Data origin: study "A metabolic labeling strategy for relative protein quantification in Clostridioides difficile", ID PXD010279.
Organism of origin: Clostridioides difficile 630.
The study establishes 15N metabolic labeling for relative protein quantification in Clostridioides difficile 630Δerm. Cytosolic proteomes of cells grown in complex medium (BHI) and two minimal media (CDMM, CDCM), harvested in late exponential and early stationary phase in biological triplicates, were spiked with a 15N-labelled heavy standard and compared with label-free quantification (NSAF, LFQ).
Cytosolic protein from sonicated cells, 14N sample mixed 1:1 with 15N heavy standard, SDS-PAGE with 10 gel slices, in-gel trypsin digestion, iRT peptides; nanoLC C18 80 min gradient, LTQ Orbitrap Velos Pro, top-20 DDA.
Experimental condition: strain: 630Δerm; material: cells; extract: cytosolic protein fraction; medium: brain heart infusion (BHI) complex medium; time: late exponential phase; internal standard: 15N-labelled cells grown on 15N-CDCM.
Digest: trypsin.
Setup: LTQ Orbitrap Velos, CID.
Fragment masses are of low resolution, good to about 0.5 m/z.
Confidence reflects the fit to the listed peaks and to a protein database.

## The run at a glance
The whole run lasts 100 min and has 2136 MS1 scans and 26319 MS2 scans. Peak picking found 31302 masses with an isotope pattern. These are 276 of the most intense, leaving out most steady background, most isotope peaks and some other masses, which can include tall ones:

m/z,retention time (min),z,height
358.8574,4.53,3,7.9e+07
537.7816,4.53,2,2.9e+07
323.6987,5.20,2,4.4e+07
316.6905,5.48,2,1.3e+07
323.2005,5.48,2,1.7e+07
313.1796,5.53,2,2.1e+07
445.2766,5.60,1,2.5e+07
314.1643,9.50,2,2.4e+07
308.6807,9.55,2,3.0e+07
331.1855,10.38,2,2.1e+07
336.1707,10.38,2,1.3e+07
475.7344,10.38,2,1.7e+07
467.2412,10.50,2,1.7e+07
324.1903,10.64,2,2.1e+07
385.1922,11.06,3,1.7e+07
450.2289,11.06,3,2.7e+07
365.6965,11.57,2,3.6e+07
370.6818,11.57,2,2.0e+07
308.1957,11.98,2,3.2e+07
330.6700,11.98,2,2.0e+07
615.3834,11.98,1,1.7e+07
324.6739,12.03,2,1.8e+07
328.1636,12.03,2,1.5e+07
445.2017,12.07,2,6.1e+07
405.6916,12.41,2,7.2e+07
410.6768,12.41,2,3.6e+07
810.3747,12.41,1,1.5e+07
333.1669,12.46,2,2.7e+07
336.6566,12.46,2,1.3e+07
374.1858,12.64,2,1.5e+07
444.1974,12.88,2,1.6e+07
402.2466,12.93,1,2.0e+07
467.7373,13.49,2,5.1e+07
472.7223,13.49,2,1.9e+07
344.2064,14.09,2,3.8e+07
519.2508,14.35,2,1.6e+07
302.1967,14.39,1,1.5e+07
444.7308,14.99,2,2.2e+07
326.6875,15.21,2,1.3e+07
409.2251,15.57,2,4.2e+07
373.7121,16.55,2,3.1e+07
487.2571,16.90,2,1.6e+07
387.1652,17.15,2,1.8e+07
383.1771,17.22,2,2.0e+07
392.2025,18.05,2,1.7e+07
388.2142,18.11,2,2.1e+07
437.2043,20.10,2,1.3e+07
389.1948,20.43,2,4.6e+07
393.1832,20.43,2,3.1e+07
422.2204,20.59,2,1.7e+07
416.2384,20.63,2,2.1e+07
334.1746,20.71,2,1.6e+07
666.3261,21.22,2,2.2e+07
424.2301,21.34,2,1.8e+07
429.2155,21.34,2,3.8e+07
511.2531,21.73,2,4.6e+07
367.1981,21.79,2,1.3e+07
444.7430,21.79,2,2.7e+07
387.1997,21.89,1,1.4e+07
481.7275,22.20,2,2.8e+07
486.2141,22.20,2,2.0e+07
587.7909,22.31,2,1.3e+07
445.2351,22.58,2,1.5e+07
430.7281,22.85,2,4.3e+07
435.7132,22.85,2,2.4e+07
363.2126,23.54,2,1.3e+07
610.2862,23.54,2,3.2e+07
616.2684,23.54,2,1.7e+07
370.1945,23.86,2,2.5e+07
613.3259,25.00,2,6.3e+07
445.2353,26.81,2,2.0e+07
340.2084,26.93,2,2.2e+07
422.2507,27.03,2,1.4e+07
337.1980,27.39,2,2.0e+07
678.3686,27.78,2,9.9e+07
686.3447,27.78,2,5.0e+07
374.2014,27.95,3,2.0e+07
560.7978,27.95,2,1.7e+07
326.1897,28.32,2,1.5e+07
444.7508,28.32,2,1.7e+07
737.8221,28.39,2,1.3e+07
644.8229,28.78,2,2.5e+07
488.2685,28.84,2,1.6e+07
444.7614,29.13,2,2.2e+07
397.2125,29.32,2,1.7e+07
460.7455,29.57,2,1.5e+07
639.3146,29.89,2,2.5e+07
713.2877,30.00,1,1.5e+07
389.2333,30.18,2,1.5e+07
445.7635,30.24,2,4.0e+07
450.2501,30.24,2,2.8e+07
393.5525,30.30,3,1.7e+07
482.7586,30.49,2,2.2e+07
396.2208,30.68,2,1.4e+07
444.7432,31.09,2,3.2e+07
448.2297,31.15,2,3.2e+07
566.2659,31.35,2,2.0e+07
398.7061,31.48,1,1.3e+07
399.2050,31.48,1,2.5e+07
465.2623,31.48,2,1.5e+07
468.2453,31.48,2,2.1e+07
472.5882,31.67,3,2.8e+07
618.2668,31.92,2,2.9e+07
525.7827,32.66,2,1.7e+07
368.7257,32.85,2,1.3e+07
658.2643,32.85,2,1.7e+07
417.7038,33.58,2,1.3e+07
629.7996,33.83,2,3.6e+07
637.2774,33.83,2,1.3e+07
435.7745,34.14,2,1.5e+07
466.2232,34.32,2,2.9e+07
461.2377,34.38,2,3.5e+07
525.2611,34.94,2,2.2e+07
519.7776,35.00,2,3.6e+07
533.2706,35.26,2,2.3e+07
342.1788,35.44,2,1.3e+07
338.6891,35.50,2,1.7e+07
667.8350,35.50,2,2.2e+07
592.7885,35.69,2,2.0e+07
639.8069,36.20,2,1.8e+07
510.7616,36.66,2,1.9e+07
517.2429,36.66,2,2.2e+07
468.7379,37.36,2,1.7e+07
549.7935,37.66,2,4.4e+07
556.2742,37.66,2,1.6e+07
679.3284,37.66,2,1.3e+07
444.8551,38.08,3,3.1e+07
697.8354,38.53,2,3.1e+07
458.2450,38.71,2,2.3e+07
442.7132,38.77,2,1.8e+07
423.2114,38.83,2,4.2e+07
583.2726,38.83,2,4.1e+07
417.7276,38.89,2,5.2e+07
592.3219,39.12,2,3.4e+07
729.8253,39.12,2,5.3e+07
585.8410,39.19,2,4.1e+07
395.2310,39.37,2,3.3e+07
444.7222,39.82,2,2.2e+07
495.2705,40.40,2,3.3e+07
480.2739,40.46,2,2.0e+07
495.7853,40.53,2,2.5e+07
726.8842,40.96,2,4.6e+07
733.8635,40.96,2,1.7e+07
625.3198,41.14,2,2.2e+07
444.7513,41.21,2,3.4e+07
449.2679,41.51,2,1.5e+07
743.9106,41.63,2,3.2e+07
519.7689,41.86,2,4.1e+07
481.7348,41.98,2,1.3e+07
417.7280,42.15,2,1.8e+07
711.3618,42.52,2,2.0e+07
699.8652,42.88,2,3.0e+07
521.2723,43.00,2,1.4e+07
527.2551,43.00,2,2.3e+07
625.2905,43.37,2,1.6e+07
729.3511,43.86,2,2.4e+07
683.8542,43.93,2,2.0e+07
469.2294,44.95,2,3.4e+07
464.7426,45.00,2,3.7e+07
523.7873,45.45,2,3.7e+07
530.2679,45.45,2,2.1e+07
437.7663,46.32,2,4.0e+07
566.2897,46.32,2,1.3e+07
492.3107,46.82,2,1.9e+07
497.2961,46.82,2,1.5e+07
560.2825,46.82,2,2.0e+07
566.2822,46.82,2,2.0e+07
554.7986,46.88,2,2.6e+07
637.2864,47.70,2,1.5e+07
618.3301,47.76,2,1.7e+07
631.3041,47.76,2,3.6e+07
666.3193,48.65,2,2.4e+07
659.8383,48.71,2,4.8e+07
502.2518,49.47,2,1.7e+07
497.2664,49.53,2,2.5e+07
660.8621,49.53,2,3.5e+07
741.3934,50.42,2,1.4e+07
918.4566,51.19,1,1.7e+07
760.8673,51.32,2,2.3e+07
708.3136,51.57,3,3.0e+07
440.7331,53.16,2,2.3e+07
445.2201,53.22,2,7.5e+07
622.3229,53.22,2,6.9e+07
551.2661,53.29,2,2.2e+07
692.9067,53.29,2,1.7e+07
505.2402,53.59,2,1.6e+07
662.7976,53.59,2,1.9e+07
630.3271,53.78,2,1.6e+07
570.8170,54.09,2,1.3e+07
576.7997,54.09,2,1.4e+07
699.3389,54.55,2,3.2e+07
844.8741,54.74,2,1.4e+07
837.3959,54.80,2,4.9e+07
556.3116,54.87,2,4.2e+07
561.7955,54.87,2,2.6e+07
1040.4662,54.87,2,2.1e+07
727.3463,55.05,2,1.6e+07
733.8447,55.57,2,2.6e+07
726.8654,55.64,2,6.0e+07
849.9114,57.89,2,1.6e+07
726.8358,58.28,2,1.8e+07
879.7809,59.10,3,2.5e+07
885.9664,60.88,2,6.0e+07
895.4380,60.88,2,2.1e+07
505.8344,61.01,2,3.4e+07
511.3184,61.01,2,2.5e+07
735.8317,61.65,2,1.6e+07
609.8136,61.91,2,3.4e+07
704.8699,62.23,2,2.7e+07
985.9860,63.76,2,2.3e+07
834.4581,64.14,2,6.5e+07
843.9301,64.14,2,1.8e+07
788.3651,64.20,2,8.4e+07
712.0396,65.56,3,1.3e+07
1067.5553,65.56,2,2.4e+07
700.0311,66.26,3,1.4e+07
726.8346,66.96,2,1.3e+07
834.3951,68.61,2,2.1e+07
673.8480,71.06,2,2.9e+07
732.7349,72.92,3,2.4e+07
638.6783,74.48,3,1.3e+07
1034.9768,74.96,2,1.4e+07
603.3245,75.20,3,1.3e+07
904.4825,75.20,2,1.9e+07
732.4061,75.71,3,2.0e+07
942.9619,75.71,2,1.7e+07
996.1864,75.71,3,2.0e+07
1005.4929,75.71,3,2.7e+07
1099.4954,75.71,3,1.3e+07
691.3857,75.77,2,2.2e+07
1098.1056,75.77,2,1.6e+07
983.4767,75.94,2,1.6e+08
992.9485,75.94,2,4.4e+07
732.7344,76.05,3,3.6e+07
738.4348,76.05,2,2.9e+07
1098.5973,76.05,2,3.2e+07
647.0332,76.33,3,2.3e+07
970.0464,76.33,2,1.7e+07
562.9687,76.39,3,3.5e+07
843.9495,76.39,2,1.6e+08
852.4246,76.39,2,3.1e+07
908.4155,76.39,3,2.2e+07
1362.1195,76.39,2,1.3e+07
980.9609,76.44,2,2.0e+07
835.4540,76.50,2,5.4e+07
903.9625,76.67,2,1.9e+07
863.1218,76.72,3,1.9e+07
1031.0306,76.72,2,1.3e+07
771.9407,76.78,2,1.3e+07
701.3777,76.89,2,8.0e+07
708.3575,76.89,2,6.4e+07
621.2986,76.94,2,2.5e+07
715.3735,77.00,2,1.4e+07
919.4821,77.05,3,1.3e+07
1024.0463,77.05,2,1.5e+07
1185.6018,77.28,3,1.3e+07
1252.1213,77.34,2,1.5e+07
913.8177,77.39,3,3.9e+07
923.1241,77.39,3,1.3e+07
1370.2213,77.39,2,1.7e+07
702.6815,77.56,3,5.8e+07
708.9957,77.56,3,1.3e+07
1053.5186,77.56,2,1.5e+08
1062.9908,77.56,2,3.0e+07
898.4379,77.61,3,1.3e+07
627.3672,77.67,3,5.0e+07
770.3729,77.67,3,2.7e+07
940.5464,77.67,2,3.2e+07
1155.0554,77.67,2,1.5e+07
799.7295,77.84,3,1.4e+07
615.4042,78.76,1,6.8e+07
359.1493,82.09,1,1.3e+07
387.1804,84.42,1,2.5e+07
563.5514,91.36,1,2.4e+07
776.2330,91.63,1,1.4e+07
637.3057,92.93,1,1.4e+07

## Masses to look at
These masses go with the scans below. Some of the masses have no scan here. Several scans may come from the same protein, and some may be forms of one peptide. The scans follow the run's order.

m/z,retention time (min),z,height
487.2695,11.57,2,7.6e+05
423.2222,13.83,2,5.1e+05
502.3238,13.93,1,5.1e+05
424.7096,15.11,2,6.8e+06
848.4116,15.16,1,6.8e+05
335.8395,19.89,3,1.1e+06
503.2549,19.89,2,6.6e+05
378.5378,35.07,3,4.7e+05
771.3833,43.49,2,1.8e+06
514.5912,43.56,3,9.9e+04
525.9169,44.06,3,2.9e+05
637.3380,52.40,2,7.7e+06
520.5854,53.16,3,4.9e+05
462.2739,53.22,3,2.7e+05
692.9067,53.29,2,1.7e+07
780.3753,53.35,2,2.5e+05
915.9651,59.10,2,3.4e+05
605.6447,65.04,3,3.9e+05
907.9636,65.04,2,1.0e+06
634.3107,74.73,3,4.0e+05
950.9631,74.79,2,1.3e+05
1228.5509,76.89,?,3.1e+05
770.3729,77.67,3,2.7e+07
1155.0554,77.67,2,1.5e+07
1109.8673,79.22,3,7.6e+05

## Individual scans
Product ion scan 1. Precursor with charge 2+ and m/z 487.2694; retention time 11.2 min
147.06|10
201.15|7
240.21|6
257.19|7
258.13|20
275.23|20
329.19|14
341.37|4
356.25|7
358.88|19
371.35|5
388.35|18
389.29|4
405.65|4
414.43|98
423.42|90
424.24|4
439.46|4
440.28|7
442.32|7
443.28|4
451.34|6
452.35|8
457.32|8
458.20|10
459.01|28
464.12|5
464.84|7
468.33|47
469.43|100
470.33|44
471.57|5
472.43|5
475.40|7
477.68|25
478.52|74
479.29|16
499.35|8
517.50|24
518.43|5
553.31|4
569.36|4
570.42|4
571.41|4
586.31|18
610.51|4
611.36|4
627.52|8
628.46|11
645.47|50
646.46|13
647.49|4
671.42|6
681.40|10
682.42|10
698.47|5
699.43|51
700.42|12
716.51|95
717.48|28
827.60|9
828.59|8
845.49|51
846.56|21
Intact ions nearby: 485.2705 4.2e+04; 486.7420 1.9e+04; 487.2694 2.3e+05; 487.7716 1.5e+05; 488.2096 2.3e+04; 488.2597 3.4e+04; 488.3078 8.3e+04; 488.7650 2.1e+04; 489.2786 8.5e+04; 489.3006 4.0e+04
Assigned peaks:
  147.06 y1+
  275.23 y2+
  388.35 y3+
  517.50 y4+
  645.47 y5+
  716.51 y6+
  358.88 y6++
  845.49 y7+
  423.42 y7++
  459.01 y8++
  258.13 b3+
  329.19 b4+
  457.32 b5+
  586.31 b6+
  699.43 b7+
  257.19 y2-H2O+
  371.35 y3-NH3+
  499.35 y4-H2O+
  627.52 y5-H2O+
  628.46 y5-NH3+
  698.47 y6-H2O+
  240.21 b3-H2O+
  440.28 b5-NH3+
  569.36 b6-NH3+
  681.40 b7-H2O+
  671.42 a7+
  414.43 b8++ or y7-H2O++
  827.60 b8+ or y7-H2O+
  478.52 precursor-H2O++
  389.29 y3+ isotope
  518.43 y4+ isotope
  646.46 y5+ isotope
  700.42 b7+ isotope
  717.48 y6+ isotope
  846.56 y7+ isotope
Top candidate: GAEAQEIKK [secure]

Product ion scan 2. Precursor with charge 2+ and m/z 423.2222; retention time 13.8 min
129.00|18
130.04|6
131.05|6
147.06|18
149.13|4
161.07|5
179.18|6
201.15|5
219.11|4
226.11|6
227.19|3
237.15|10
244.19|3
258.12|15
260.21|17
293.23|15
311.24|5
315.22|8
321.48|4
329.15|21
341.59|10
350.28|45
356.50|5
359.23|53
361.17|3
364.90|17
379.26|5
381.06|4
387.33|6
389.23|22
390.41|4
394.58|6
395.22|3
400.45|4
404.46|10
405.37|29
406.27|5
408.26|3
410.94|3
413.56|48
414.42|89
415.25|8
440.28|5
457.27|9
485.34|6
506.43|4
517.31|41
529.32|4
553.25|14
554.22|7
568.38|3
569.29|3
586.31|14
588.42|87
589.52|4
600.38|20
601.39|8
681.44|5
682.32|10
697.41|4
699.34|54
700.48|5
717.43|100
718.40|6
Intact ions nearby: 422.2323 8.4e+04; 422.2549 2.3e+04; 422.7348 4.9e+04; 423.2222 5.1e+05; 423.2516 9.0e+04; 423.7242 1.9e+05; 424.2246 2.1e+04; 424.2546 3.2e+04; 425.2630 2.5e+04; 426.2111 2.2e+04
Against scan 1, the neutral mass is about 128.09 Da lighter. The peaks in common include scan 1's b3+, b4+, b5+, b6+, b7+ and y1+. Shifted by that mass: scan 1's y3+ to 260.21 (y2+ here), y4+ to 389.23 (y3+ here), y5+ to 517.31 (y4+ here), y6+ to 588.42 (y5+ here), y7+ to 717.43 (y6+ here).
Assigned peaks:
  147.06 y1+
  260.21 y2+
  389.23 y3+
  517.31 y4+
  588.42 y5+
  717.43 y6+
  359.23 y6++
  129.00 b2+
  258.12 b3+
  329.15 b4+
  457.27 b5+
  586.31 b6+
  699.34 b7+
  311.24 b4-H2O+
  440.28 b5-NH3+
  682.32 b7-NH3+
  414.42 precursor-H2O++
  390.41 y3+ isotope
  589.52 y5+ isotope
  700.48 b7+ isotope
  718.40 y6+ isotope
Top candidate: GAEAQEIK [secure]

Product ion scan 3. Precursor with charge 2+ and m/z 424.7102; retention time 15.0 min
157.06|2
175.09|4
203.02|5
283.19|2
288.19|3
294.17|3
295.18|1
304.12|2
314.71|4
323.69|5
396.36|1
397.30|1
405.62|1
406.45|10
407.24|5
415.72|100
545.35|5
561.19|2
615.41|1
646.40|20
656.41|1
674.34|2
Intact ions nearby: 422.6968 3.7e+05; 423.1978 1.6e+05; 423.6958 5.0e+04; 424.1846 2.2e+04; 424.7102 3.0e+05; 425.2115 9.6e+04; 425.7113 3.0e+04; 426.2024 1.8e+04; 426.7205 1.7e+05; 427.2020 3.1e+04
Assigned peaks:
  288.19 y2+
  545.35 y4+
  646.40 y5+
  323.69 y5++
  203.02 b2+
  304.12 b3+
  561.19 b5+
  674.34 b6+
  157.06 y1-H2O+
  314.71 y5-H2O++
  415.72 precursor-H2O++
Top candidate: SDTEQLR [secure]

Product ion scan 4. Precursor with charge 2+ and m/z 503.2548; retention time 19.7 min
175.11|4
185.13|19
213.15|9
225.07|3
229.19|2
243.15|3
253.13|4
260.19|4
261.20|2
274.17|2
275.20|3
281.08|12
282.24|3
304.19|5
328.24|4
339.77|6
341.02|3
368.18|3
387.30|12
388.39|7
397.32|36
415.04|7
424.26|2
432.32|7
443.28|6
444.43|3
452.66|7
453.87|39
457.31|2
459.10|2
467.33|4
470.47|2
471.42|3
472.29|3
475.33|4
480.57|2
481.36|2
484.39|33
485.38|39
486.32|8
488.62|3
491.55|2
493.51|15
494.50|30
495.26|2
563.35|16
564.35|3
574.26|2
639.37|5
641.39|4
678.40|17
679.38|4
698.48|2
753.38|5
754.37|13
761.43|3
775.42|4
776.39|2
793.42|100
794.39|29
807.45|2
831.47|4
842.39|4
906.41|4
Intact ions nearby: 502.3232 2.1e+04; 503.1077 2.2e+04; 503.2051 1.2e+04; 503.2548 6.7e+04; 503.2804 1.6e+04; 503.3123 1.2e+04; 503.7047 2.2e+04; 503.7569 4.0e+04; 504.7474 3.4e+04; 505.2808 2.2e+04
Assigned peaks:
  175.11 y1+
  304.19 y2+
  432.32 y3+
  563.35 y4+
  678.40 y5+
  339.77 y5++
  793.42 y6+
  397.32 y6++
  906.41 y7+
  453.87 y7++
  213.15 b2+
  328.24 b3+
  443.28 b4+
  574.26 b5+
  831.47 b7+
  775.42 y6-H2O+
  185.13 a2+
  494.50 precursor-H2O++
  564.35 y4+ isotope
  679.38 y5+ isotope
  794.39 y6+ isotope
Top candidate: VIDDMKER [secure]

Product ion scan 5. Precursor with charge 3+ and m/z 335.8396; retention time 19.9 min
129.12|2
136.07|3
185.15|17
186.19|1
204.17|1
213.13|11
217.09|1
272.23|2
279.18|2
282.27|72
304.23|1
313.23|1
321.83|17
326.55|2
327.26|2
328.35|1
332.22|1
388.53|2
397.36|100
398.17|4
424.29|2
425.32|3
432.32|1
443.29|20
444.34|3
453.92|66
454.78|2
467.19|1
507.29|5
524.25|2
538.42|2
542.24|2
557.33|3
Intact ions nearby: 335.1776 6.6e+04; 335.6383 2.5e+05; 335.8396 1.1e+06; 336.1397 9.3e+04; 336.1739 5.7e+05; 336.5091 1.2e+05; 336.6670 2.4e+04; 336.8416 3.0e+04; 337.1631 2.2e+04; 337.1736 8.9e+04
Same neutral mass as scan 4, in a different charge state and at about the same time. Shared peaks include that scan's b2+, b4+, y6++ and y7++.
Assigned peaks:
  282.27 y4++
  397.36 y6++
  453.92 y7++
  213.13 b2+
  443.29 b4+
  425.32 b4-H2O+
  185.15 a2+
  444.34 b4+ isotope
Top candidate: VIDDMKER [secure]

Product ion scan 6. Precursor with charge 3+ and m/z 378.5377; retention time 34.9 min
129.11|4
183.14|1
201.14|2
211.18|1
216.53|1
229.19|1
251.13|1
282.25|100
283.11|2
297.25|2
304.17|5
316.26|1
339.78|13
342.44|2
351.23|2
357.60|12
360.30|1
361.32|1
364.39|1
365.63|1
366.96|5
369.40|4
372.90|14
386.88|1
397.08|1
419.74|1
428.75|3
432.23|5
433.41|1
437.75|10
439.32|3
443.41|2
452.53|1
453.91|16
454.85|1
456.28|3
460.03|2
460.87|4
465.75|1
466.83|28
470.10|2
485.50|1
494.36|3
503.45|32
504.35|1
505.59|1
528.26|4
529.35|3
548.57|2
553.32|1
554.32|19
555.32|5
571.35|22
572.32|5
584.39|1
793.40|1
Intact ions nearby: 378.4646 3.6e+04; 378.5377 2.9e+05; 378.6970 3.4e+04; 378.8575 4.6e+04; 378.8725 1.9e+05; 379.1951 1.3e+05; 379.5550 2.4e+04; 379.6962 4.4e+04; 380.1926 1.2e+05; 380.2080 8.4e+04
Against scan 5, this peptide measures about 128.09 Da heavier. The peaks in common include scan 5's y4++ and y7++. Moved by the same mass: scan 5's b4+ to 571.35 (b5+ here).
Assigned peaks:
  304.17 y2+
  432.23 y3+
  282.25 y4++
  339.78 y5++
  453.91 y7++
  503.45 y8++
  456.28 b4+
  571.35 b5+
  494.36 y8-H2O++
  439.32 b4-NH3+
  554.32 b5-NH3+
  372.90 precursor-H2O+++
  433.41 y3+ isotope
  555.32 b5-NH3+ isotope
  572.32 b5+ isotope
Top candidate: KVIDDMKER [secure]

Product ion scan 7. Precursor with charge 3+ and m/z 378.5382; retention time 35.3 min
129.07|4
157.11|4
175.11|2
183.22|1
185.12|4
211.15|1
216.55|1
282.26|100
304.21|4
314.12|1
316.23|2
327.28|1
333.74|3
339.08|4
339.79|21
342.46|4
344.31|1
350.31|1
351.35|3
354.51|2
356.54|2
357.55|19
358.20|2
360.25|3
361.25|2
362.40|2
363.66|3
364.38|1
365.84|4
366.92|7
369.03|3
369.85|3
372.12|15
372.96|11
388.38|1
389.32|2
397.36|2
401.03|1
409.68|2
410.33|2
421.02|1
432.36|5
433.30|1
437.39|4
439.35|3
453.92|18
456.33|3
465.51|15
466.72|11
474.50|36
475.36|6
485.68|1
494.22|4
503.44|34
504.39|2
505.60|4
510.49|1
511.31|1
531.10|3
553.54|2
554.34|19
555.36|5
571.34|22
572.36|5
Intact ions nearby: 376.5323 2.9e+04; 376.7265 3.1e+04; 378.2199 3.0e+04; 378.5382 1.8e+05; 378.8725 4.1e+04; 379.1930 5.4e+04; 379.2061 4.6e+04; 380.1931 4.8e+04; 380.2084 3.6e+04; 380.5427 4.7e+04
Same precursor as scan 6 and at about the same time. Shared peaks include scan 6's b4+, b5+, y2+, y3+, y4++, y5++, y7++ and y8++.
Assigned peaks:
  304.21 y2+
  432.36 y3+
  282.26 y4++
  339.79 y5++
  397.36 y6++
  453.92 y7++
  503.44 y8++
  456.33 b4+
  571.34 b5+
  554.34 b5-NH3+
  433.30 y3+ isotope
  555.36 b5-NH3+ isotope
  572.36 b5+ isotope
Top candidate: KVIDDMKER [secure]

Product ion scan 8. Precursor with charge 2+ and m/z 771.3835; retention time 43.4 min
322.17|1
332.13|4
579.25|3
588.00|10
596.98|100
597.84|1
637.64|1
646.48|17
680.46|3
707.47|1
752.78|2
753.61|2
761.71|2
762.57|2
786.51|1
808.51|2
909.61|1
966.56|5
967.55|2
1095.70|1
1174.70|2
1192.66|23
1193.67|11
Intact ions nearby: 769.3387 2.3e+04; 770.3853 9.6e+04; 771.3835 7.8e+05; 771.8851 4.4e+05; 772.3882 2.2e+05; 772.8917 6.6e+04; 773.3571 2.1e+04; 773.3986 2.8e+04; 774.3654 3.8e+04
Assigned peaks:
  579.25 y5+
  680.46 y6+
  808.51 y7+
  966.56 y9+
  1192.66 y11+
  596.98 y11++
  646.48 y12++
  588.00 y11-H2O++
  332.13 b3-H2O+
  967.55 y9+ isotope
  1193.67 y11+ isotope
Top candidate: YSVPEGTQTGTVFR [secure]

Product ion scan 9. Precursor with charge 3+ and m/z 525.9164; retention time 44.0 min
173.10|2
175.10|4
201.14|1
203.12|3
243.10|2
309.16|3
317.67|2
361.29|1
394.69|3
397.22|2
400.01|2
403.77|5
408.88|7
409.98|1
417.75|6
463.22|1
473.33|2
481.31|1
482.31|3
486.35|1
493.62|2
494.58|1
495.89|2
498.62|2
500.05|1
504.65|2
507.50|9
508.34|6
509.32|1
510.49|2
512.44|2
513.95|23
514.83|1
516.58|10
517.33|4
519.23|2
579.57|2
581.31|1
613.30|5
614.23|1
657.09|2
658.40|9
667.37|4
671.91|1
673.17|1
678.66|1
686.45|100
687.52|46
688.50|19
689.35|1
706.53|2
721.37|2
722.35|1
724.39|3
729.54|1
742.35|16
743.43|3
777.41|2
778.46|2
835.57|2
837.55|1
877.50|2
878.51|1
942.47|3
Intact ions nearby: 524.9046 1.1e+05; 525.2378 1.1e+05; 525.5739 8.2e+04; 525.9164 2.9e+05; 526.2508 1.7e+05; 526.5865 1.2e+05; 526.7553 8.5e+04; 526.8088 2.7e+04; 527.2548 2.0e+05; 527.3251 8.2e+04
Assigned peaks:
  512.44 y4+
  613.30 y5+
  742.35 y6+
  942.47 y8+
  667.37 y11++
  317.67 b5++
  417.75 b7++
  724.39 y6-H2O+
  658.40 y11-H2O++
  408.88 b7-H2O++
  614.23 y5+ isotope
  743.43 y6+ isotope
Top candidate: NKPFM(+15.99)SLETDYSK [secure]

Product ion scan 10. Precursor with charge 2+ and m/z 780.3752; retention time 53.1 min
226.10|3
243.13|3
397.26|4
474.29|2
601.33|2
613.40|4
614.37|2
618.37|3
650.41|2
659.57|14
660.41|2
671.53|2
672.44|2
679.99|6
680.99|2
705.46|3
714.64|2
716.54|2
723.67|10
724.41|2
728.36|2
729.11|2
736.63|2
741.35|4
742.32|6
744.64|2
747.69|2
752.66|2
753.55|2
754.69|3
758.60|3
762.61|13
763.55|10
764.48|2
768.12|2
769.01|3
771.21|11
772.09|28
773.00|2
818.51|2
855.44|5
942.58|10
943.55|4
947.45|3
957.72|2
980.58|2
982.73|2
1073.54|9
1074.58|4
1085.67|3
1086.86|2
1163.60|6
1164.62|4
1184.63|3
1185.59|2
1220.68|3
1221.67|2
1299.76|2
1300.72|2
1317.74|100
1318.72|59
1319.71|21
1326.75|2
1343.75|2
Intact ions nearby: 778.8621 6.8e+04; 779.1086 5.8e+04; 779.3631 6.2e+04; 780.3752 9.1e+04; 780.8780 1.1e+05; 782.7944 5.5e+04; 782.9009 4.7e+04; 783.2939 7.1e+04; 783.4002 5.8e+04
Compared with scan 9, the neutral mass is about 15.99 Da lighter. The peaks in common include that scan's y5+, y6+ and y8+. Moved by the same mass, divided by the ion's charge: that scan's y11++ to 659.57.
Assigned peaks:
  397.26 y3+
  613.40 y5+
  742.32 y6+
  855.44 y7+
  942.58 y8+
  1073.54 y9+
  1220.68 y10+
  1317.74 y11+
  659.57 y11++
  723.67 y12++
  243.13 b2+
  618.37 b5+
  705.46 b6+
  818.51 b7+
  947.45 b8+
  1163.60 b10+
  724.41 y6-H2O+
  1299.76 y11-H2O+
  226.10 b2-NH3+
  771.21 precursor-H2O++
  614.37 y5+ isotope
  943.55 y8+ isotope
  1074.58 y9+ isotope
  1164.62 b10+ isotope
  1221.67 y10+ isotope
  1318.72 y11+ isotope
Top candidate: NKPFMSLETDYSK [secure]

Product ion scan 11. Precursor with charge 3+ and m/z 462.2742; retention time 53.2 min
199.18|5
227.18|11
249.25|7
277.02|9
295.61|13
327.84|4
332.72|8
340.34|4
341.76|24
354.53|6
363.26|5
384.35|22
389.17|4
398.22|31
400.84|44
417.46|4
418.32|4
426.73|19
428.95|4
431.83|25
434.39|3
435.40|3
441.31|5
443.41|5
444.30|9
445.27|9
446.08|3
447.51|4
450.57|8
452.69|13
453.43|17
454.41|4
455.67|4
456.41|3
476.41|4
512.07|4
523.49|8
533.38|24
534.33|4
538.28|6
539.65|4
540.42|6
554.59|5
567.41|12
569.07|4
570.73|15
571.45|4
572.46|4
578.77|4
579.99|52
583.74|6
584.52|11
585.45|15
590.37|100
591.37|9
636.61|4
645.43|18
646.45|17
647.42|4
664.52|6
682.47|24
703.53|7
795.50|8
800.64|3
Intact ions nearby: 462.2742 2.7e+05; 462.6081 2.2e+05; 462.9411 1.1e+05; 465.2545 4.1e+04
Assigned peaks:
  363.26 y3+
  476.41 y4+
  533.38 y5+
  590.37 y6+
  703.53 y7+
  800.64 y8+
  400.84 y8++
  444.30 y9++
  523.49 y11++
  579.99 y12++
  636.61 y13++
  227.18 b2+
  340.34 b3+
  441.31 b4+
  585.45 b6+
  682.47 b7+
  341.76 b7++
  795.50 b8+
  398.22 b8++
  426.73 b9++
  567.41 b6-H2O+
  199.18 a2+
  534.33 y5+ isotope
  591.37 y6+ isotope
Top candidate: ILITGSPIGGISEK [secure]

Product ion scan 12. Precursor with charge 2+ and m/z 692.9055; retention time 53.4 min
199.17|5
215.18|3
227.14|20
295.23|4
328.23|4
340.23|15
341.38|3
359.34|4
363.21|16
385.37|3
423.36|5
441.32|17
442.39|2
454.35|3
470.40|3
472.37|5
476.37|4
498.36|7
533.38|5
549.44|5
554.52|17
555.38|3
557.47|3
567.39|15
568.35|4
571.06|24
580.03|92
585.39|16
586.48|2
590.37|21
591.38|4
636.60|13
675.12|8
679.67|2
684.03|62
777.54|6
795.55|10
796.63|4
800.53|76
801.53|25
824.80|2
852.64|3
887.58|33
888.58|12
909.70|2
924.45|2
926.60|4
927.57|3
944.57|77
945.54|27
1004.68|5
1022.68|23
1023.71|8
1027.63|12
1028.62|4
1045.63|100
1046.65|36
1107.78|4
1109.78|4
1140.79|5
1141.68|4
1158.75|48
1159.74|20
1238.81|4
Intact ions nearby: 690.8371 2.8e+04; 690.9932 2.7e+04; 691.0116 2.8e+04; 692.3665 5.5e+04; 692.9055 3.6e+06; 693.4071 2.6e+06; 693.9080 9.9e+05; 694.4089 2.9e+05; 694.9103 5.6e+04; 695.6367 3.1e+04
Same neutral mass as scan 11, at another charge and at about the same time. The peaks in common include scan 11's b8+, y3+, y4+, y5+, y6+, y8+, y12++ and y13++.
Assigned peaks:
  363.21 y3+
  476.37 y4+
  533.38 y5+
  590.37 y6+
  800.53 y8+
  887.58 y9+
  944.57 y10+
  1045.63 y11+
  1158.75 y12+
  580.03 y12++
  636.60 y13++
  227.14 b2+
  340.23 b3+
  441.32 b4+
  498.36 b5+
  585.39 b6+
  795.55 b8+
  852.64 b9+
  909.70 b10+
  1022.68 b11+
  1109.78 b12+
  1238.81 b13+
  926.60 y10-H2O+
  1027.63 y11-H2O+
  1140.79 y12-H2O+
  571.06 y12-H2O++
  423.36 b4-H2O+
  567.39 b6-H2O+
  777.54 b8-H2O+
  1004.68 b11-H2O+
  199.17 a2+
  470.40 a5+
  557.47 a6+
  684.03 precursor-H2O++
  442.39 b4+ isotope
  586.48 b6+ isotope
  591.38 y6+ isotope
  796.63 b8+ isotope
  801.53 y8+ isotope
  888.58 y9+ isotope
  945.54 y10+ isotope
  1023.71 b11+ isotope
  1046.65 y11+ isotope
  1159.74 y12+ isotope
Top candidate: ILITGSPIGGISEK [secure]

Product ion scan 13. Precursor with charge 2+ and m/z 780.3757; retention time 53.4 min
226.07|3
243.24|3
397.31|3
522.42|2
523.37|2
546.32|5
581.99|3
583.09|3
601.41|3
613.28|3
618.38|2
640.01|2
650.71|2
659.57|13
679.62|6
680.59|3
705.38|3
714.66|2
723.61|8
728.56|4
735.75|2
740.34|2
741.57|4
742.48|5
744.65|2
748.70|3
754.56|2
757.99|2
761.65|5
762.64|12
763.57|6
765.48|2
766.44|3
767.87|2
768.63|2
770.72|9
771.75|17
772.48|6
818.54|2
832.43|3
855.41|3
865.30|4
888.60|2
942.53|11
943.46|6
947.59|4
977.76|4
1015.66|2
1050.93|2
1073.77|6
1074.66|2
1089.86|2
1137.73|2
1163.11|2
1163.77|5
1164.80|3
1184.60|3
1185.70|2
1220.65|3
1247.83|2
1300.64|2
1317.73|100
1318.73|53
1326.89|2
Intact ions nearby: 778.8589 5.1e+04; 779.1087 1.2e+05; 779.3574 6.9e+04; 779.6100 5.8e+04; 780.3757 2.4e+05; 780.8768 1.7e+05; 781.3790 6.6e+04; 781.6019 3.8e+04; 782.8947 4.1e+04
The same precursor as scan 10 and at about the same time. Shared peaks include that scan's y3+, y5+, y6+, y8+, y10+, y11+, y11++ and y12++.
Assigned peaks:
  397.31 y3+
  613.28 y5+
  742.48 y6+
  942.53 y8+
  1220.65 y10+
  1317.73 y11+
  659.57 y11++
  723.61 y12++
  243.24 b2+
  618.38 b5+
  705.38 b6+
  818.54 b7+
  947.59 b8+
  1163.77 b10+
  601.41 b5-NH3+
  771.75 precursor-H2O++
  943.46 y8+ isotope
  1164.80 b10+ isotope
  1318.73 y11+ isotope
Top candidate: NKPFMSLETDYSK [secure]

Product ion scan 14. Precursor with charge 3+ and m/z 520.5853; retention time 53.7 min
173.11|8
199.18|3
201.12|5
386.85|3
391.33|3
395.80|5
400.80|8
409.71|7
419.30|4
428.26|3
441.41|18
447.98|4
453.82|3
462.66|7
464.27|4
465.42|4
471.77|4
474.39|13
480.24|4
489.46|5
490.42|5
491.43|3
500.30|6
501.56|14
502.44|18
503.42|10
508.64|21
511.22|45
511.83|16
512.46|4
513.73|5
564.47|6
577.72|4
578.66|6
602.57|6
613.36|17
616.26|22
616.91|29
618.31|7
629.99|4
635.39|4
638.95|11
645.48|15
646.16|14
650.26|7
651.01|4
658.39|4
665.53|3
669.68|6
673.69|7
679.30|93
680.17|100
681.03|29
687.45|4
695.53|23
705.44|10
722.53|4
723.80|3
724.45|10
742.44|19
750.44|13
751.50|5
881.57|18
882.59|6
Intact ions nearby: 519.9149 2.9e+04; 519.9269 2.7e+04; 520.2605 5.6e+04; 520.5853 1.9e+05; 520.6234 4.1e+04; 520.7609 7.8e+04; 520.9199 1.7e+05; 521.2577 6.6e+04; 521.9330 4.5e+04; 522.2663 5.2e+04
Same neutral mass as scan 10, at another charge. Recurring here: that scan's b5+, b6+, y5+ and y6+.
Assigned peaks:
  613.36 y5+
  742.44 y6+
  428.26 y7++
  471.77 y8++
  618.31 b5+
  705.44 b6+
  474.39 b8++
  400.80 b7-H2O++
Top candidate: NKPFMSLETDYSK [probable]

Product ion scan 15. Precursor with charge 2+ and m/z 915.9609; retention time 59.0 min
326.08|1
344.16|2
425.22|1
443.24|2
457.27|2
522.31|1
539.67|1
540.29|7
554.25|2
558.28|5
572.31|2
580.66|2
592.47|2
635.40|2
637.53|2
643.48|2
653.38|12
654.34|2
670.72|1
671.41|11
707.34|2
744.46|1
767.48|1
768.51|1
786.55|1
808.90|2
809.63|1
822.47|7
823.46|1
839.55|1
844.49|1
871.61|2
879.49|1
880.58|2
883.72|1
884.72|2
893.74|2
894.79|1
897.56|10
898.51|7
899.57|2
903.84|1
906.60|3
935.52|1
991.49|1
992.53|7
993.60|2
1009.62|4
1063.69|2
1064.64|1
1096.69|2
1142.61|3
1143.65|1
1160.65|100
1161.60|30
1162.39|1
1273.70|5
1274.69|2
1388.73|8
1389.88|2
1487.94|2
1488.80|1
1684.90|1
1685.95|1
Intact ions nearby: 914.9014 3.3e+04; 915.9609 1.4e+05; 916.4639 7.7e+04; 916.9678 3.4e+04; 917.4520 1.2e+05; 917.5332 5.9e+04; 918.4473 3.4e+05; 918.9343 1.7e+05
Assigned peaks:
  822.47 y7+
  992.53 y9+
  1063.69 y10+
  1160.65 y11+
  1273.70 y12+
  1388.73 y13+
  1487.94 y14+
  808.90 y15++
  344.16 b3+
  443.24 b4+
  558.28 b5+
  671.41 b6+
  1009.62 b10+
  1142.61 y11-H2O+
  540.29 b5-H2O+
  653.38 b6-H2O+
  1096.69 a11+
  654.34 b6-H2O+ isotope
  823.46 y7+ isotope
  993.60 y9+ isotope
  1064.64 y10+ isotope
  1161.60 y11+ isotope
  1274.69 y12+ isotope
  1389.88 y13+ isotope
  1488.80 y14+ isotope
Top candidate: TIEVDIPAGIDDGQM(+15.99)IK [secure]

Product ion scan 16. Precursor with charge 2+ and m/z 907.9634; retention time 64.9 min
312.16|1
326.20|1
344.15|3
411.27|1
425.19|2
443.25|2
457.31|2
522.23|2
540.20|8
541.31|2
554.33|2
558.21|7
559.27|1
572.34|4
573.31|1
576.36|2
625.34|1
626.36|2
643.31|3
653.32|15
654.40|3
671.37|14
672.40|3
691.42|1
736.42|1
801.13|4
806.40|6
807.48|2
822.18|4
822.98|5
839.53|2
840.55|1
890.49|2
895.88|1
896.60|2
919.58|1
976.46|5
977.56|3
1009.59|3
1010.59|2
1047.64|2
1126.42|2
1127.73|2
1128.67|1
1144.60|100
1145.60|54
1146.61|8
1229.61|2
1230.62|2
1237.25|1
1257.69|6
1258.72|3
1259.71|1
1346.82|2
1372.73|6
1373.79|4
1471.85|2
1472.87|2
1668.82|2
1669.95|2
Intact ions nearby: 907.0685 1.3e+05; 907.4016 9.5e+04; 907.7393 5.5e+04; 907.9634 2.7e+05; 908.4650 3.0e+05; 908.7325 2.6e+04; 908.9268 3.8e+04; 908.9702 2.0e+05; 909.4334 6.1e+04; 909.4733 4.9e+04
Against scan 15, the neutral mass is about 16.00 Da lighter. Recurring here: that scan's b3+, b5+, b6+ and b10+. Moved by the same mass: scan 15's y7+ to 806.40, y9+ to 976.46, y10+ to 1047.64, y11+ to 1144.60, y12+ to 1257.69.
Assigned peaks:
  576.36 y5+
  806.40 y7+
  976.46 y9+
  1047.64 y10+
  1144.60 y11+
  1257.69 y12+
  1372.73 y13+
  1471.85 y14+
  801.13 y15++
  344.15 b3+
  558.21 b5+
  671.37 b6+
  1009.59 b10+
  1668.82 b16+
  540.20 b5-H2O+
  653.32 b6-H2O+
  643.31 a6+
  541.31 b5-H2O+ isotope
  672.40 b6+ isotope
  807.48 y7+ isotope
  977.56 y9+ isotope
  1010.59 b10+ isotope
  1145.60 y11+ isotope
  1258.72 y12+ isotope
  1373.79 y13+ isotope
  1472.87 y14+ isotope
  1669.95 b16+ isotope
Top candidate: TIEVDIPAGIDDGQMIK [secure]

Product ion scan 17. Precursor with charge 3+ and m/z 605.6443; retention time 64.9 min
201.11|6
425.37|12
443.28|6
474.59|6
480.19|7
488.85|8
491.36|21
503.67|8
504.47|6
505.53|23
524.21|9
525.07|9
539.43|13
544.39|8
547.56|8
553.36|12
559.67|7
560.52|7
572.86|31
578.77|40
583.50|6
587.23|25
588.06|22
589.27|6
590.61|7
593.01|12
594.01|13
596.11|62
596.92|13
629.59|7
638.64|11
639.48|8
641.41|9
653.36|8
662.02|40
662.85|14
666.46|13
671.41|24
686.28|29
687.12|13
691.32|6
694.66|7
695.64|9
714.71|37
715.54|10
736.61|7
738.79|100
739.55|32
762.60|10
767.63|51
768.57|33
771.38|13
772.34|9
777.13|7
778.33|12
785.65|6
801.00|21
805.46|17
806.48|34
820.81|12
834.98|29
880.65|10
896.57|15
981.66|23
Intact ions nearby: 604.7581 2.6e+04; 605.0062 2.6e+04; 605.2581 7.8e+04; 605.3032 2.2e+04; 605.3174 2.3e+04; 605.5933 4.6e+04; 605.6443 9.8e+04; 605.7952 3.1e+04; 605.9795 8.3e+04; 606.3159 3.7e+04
Same neutral mass as scan 16, in a different charge state and at about the same time. The peaks in common include scan 16's b6+, y7+ and y15++.
Assigned peaks:
  691.32 y6+
  806.48 y7+
  488.85 y9++
  524.21 y10++
  572.86 y11++
  629.59 y12++
  736.61 y14++
  801.00 y15++
  443.28 b4+
  671.41 b6+
  896.57 b9+
  505.53 b10++
  778.33 b15++
  834.98 b16++
  425.37 b4-H2O+
  653.36 b6-H2O+
Top candidate: TIEVDIPAGIDDGQMIK [secure]

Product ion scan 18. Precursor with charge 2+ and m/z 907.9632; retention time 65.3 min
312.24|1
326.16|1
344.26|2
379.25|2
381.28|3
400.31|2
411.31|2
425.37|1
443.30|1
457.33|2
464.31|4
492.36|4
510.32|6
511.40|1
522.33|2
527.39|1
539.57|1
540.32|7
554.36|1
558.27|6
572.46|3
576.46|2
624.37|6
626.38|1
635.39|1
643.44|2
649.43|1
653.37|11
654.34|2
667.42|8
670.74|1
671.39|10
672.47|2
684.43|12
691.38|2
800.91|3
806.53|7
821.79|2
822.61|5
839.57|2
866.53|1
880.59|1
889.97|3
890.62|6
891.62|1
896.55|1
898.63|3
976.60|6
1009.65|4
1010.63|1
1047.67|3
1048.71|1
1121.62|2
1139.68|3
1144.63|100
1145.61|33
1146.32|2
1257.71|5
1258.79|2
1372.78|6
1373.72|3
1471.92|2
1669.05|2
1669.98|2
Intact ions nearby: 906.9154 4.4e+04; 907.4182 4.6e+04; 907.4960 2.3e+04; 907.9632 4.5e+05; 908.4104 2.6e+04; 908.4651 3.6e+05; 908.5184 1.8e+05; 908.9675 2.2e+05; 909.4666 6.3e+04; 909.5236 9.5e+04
Same precursor as scan 16 and at about the same time. Recurring here: that scan's y7+, y9+, y10+, y11+, y12+, y13+, y14+ and y15++.
Assigned peaks:
  691.38 y6+
  806.53 y7+
  976.60 y9+
  1047.67 y10+
  1144.63 y11+
  1257.71 y12+
  1372.78 y13+
  1471.92 y14+
  800.91 y15++
  344.26 b3+
  558.27 b5+
  671.39 b6+
  839.57 b8+
  896.55 b9+
  1009.65 b10+
  1669.05 b16+
  425.37 b4-H2O+
  540.32 b5-H2O+
  653.37 b6-H2O+
  654.34 b6-H2O+ isotope
  672.47 b6+ isotope
  1010.63 b10+ isotope
  1048.71 y10+ isotope
  1145.61 y11+ isotope
  1258.79 y12+ isotope
  1373.72 y13+ isotope
  1669.98 b16+ isotope
Top candidate: TIEVDIPAGIDDGQMIK [secure]

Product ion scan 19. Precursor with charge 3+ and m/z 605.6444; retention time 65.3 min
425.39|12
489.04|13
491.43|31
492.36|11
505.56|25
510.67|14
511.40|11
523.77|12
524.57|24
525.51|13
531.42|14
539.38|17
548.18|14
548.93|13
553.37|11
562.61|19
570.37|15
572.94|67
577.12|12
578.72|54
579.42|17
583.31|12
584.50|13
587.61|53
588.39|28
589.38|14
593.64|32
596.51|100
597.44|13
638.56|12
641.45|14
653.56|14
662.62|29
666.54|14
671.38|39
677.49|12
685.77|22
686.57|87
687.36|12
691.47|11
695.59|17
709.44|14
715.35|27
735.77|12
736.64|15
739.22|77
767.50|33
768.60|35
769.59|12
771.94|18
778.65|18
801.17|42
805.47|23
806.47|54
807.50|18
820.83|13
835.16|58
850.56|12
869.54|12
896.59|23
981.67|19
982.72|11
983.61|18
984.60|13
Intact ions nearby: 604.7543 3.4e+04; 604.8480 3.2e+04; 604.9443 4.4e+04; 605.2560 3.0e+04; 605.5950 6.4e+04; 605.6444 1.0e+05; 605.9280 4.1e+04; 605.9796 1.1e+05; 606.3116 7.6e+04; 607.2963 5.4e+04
Same precursor as scan 17 and at about the same time. Recurring here: that scan's b16++, y6+, y7+, y9++, y10++, y11++, y14++ and y15++.
Assigned peaks:
  691.47 y6+
  806.47 y7+
  489.04 y9++
  524.57 y10++
  572.94 y11++
  736.64 y14++
  801.17 y15++
  671.38 b6+
  768.60 b7+
  896.59 b9+
  505.56 b10++
  778.65 b15++
  835.16 b16++
  769.59 b7+ isotope
  807.50 y7+ isotope
Top candidate: TIEVDIPAGIDDGQMIK [secure]

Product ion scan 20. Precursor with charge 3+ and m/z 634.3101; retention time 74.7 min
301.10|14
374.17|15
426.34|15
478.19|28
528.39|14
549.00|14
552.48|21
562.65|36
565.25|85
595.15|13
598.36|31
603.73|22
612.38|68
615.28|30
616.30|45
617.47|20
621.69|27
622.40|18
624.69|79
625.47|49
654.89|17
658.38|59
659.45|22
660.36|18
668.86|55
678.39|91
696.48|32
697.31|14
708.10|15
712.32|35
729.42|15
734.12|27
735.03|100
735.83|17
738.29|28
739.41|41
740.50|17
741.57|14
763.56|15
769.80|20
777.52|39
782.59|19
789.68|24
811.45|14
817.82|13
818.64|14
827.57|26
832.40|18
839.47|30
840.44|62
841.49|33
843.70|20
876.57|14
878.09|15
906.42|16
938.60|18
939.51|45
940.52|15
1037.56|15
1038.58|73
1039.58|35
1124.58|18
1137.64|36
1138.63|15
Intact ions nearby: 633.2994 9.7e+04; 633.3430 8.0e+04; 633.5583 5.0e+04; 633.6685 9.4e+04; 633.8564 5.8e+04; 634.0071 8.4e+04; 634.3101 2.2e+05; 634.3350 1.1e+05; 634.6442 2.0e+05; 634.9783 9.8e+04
Assigned peaks:
  478.19 y4+
  565.25 y5+
  678.39 y6+
  777.52 y7+
  906.42 y8+
  832.40 b7+
  1124.58 b9+
  562.65 b9++
  612.38 b10++
  668.86 b11++
  712.32 b12++
  769.80 b13++
  827.57 b14++
  818.64 b14-H2O++
Top candidate: FKEINEAYEVLSDDTK [secure]

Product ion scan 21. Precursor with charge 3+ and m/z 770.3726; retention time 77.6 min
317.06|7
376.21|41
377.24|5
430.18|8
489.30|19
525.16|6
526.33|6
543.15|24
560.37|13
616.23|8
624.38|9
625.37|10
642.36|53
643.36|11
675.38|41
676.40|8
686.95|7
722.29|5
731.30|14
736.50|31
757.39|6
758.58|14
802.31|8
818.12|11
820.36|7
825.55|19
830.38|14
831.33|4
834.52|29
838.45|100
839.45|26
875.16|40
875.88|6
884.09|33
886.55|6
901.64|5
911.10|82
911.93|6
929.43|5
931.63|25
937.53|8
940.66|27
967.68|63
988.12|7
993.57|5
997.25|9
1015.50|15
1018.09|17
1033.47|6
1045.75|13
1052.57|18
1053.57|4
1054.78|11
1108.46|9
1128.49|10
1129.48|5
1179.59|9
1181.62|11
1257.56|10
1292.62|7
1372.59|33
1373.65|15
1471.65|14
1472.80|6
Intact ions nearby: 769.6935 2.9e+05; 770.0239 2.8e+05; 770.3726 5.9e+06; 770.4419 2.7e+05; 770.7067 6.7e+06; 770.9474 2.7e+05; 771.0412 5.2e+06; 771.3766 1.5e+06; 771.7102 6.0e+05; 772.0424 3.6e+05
Assigned peaks:
  376.21 y3+
  489.30 y4+
  560.37 y5+
  675.38 y6+
  838.45 y7+
  937.53 y8+
  1052.57 y9+
  1181.62 y10+
  834.52 y14++
  884.09 y15++
  940.66 y16++
  997.25 y17++
  1054.78 y18++
  317.06 b3+
  430.18 b4+
  543.15 b5+
  642.36 b6+
  757.39 b7+
  886.55 b8+
  1015.50 b9+
  1128.49 b10+
  1257.56 b11+
  1372.59 b12+
  686.95 b12++
  1471.65 b13+
  736.50 b13++
  818.12 b14++
  911.10 b16++
  967.68 b17++
  1018.09 b18++
  820.36 y7-H2O+
  825.55 y14-H2O++
  931.63 y16-H2O++
  988.12 y17-H2O++
  1045.75 y18-H2O++
  526.33 b5-NH3+
  624.38 b6-H2O+
  625.37 b6-NH3+
  875.16 b15++ or y15-H2O++
  377.24 y3+ isotope
  643.36 b6+ isotope
  676.40 y6+ isotope
  839.45 y7+ isotope
  1053.57 y9+ isotope
  1129.48 b10+ isotope
  1373.65 b12+ isotope
  1472.80 b13+ isotope
Top candidate: SNDLLVDEEIEDVYDALTQK [secure]

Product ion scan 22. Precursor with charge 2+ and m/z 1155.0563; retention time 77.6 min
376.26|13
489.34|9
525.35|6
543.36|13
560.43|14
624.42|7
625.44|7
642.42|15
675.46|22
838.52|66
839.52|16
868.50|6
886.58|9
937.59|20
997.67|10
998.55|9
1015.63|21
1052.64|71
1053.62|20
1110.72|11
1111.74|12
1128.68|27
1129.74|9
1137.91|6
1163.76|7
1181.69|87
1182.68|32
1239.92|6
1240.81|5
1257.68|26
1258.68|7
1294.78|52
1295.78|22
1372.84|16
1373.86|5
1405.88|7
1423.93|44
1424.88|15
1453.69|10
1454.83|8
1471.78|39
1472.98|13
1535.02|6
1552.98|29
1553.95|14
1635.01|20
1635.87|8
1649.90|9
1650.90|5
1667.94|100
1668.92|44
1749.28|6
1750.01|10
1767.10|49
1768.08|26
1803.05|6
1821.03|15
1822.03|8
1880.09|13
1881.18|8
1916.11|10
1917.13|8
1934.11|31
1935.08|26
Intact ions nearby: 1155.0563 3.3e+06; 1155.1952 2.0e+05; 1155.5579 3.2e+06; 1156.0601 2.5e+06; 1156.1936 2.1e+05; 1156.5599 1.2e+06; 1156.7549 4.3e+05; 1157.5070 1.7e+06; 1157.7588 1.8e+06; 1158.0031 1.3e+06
Same neutral mass as scan 21, in a different charge state and at about the same time. Recurring here: scan 21's y3+, y4+, y5+, y6+, y7+, y8+, y9+ and y10+.
Assigned peaks:
  376.26 y3+
  489.34 y4+
  560.43 y5+
  675.46 y6+
  838.52 y7+
  937.59 y8+
  1052.64 y9+
  1181.69 y10+
  1294.78 y11+
  1423.93 y12+
  1552.98 y13+
  1667.94 y14+
  1767.10 y15+
  1880.09 y16+
  543.36 b5+
  642.42 b6+
  886.58 b8+
  1015.63 b9+
  1128.68 b10+
  1257.68 b11+
  1372.84 b12+
  1471.78 b13+
  1635.01 b14+
  1750.01 b15+
  1821.03 b16+
  1934.11 b17+
  1163.76 y10-H2O+
  1405.88 y12-H2O+
  1535.02 y13-H2O+
  1649.90 y14-H2O+
  525.35 b5-H2O+
  624.42 b6-H2O+
  625.44 b6-NH3+
  868.50 b8-H2O+
  997.67 b9-H2O+
  1110.72 b10-H2O+
  1239.92 b11-H2O+
  1453.69 b13-H2O+
  1803.05 b16-H2O+
  1916.11 b17-H2O+
  1111.74 b10-NH3+ or y19++
  839.52 y7+ isotope
  1053.62 y9+ isotope
  1129.74 b10+ isotope
  1182.68 y10+ isotope
  1258.68 b11+ isotope
  1295.78 y11+ isotope
  1373.86 b12+ isotope
  1424.88 y12+ isotope
  1553.95 y13+ isotope
  1635.87 b14+ isotope
  1668.92 y14+ isotope
  1768.08 y15+ isotope
  1822.03 b16+ isotope
  1881.18 y16+ isotope
  1935.08 b17+ isotope
Top candidate: SNDLLVDEEIEDVYDALTQK [secure]

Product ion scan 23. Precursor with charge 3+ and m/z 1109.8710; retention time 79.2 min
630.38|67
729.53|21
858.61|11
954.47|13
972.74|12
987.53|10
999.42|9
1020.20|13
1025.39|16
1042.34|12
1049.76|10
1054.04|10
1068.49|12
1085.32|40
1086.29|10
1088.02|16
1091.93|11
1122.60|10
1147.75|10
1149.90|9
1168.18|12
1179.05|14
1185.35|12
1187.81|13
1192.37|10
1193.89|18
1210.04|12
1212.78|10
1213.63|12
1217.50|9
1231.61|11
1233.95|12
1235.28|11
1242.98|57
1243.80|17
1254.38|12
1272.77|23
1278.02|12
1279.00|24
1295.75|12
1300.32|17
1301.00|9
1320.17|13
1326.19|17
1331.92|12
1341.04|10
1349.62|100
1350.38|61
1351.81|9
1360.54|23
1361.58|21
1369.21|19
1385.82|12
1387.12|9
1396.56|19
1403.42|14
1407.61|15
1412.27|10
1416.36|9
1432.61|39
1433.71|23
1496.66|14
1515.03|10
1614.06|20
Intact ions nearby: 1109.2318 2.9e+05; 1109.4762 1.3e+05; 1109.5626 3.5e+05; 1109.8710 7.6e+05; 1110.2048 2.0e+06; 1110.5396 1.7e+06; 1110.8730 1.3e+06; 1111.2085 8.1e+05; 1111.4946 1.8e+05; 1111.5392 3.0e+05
Assigned peaks:
  630.38 y6+
  729.53 y7+
  858.61 y8+
  1272.77 y12+
  1385.82 y13+
  1187.81 y22++
  1407.61 y25++
  954.47 b8+
  1085.32 b9+
  1295.75 b11+
  1396.56 b12+
  1300.32 b23++
  1349.62 b24++
  1068.49 b9-NH3+
  1086.29 b9+ isotope
Top candidate: DGNDIYFEMPITFVQATLGDEIEVPTLDGK [probable]

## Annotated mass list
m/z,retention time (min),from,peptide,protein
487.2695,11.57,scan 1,GAEAQEIKK,dnaJ
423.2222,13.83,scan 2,GAEAQEIK,dnaJ
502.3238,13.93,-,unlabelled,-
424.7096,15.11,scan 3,SDTEQLR,2-hydroxyacyl-CoA dehydratase (Q186V7)
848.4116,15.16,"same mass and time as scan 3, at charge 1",SDTEQLR,2-hydroxyacyl-CoA dehydratase (Q186V7)
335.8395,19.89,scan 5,VIDDMKER,2-hydroxyacyl-CoA dehydratase (Q186V7)
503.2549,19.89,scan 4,VIDDMKER,2-hydroxyacyl-CoA dehydratase (Q186V7)
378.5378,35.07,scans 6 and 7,KVIDDMKER,2-hydroxyacyl-CoA dehydratase (Q186V7)
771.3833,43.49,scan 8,YSVPEGTQTGTVFR,dnaJ
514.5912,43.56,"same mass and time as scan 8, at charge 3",YSVPEGTQTGTVFR,dnaJ
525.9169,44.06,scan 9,NKPFM(+15.99)SLETDYSK,2-hydroxyacyl-CoA dehydratase (Q186V7)
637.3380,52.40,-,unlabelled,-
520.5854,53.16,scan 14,NKPFMSLETDYSK,2-hydroxyacyl-CoA dehydratase (Q186V7)
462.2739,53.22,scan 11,ILITGSPIGGISEK,2-hydroxyacyl-CoA dehydratase (Q186V7)
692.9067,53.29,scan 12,ILITGSPIGGISEK,2-hydroxyacyl-CoA dehydratase (Q186V7)
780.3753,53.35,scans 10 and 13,NKPFMSLETDYSK,2-hydroxyacyl-CoA dehydratase (Q186V7)
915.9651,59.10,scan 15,TIEVDIPAGIDDGQM(+15.99)IK,dnaJ
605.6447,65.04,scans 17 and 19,TIEVDIPAGIDDGQMIK,dnaJ
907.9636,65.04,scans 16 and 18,TIEVDIPAGIDDGQMIK,dnaJ
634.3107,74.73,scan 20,FKEINEAYEVLSDDTK,dnaJ
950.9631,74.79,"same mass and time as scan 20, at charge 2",FKEINEAYEVLSDDTK,dnaJ
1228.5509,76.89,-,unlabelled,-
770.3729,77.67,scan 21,SNDLLVDEEIEDVYDALTQK,2-hydroxyacyl-CoA dehydratase (Q186V7)
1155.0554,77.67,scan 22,SNDLLVDEEIEDVYDALTQK,2-hydroxyacyl-CoA dehydratase (Q186V7)
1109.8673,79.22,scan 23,DGNDIYFEMPITFVQATLGDEIEVPTLDGK,dnaJ

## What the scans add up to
- Scans 1, 2, 8, 15, 16, 17, 18, 19, 20 and 23: 6 peptides of Chaperone protein DnaJ (dnaJ, Q182E7). These scans cover residues 16-24, 48-63, 225-241, 273-302 and 305-318 of its 384 residues.
- Scans 3, 4, 5, 6, 7, 9, 10, 11, 12, 13, 14, 21 and 22: 6 peptides of 2-hydroxyacyl-CoA dehydratase (CD630_17490, Q186V7). These scans cover residues 218-226, 241-254, 277-296 and 354-373 of its 383 residues.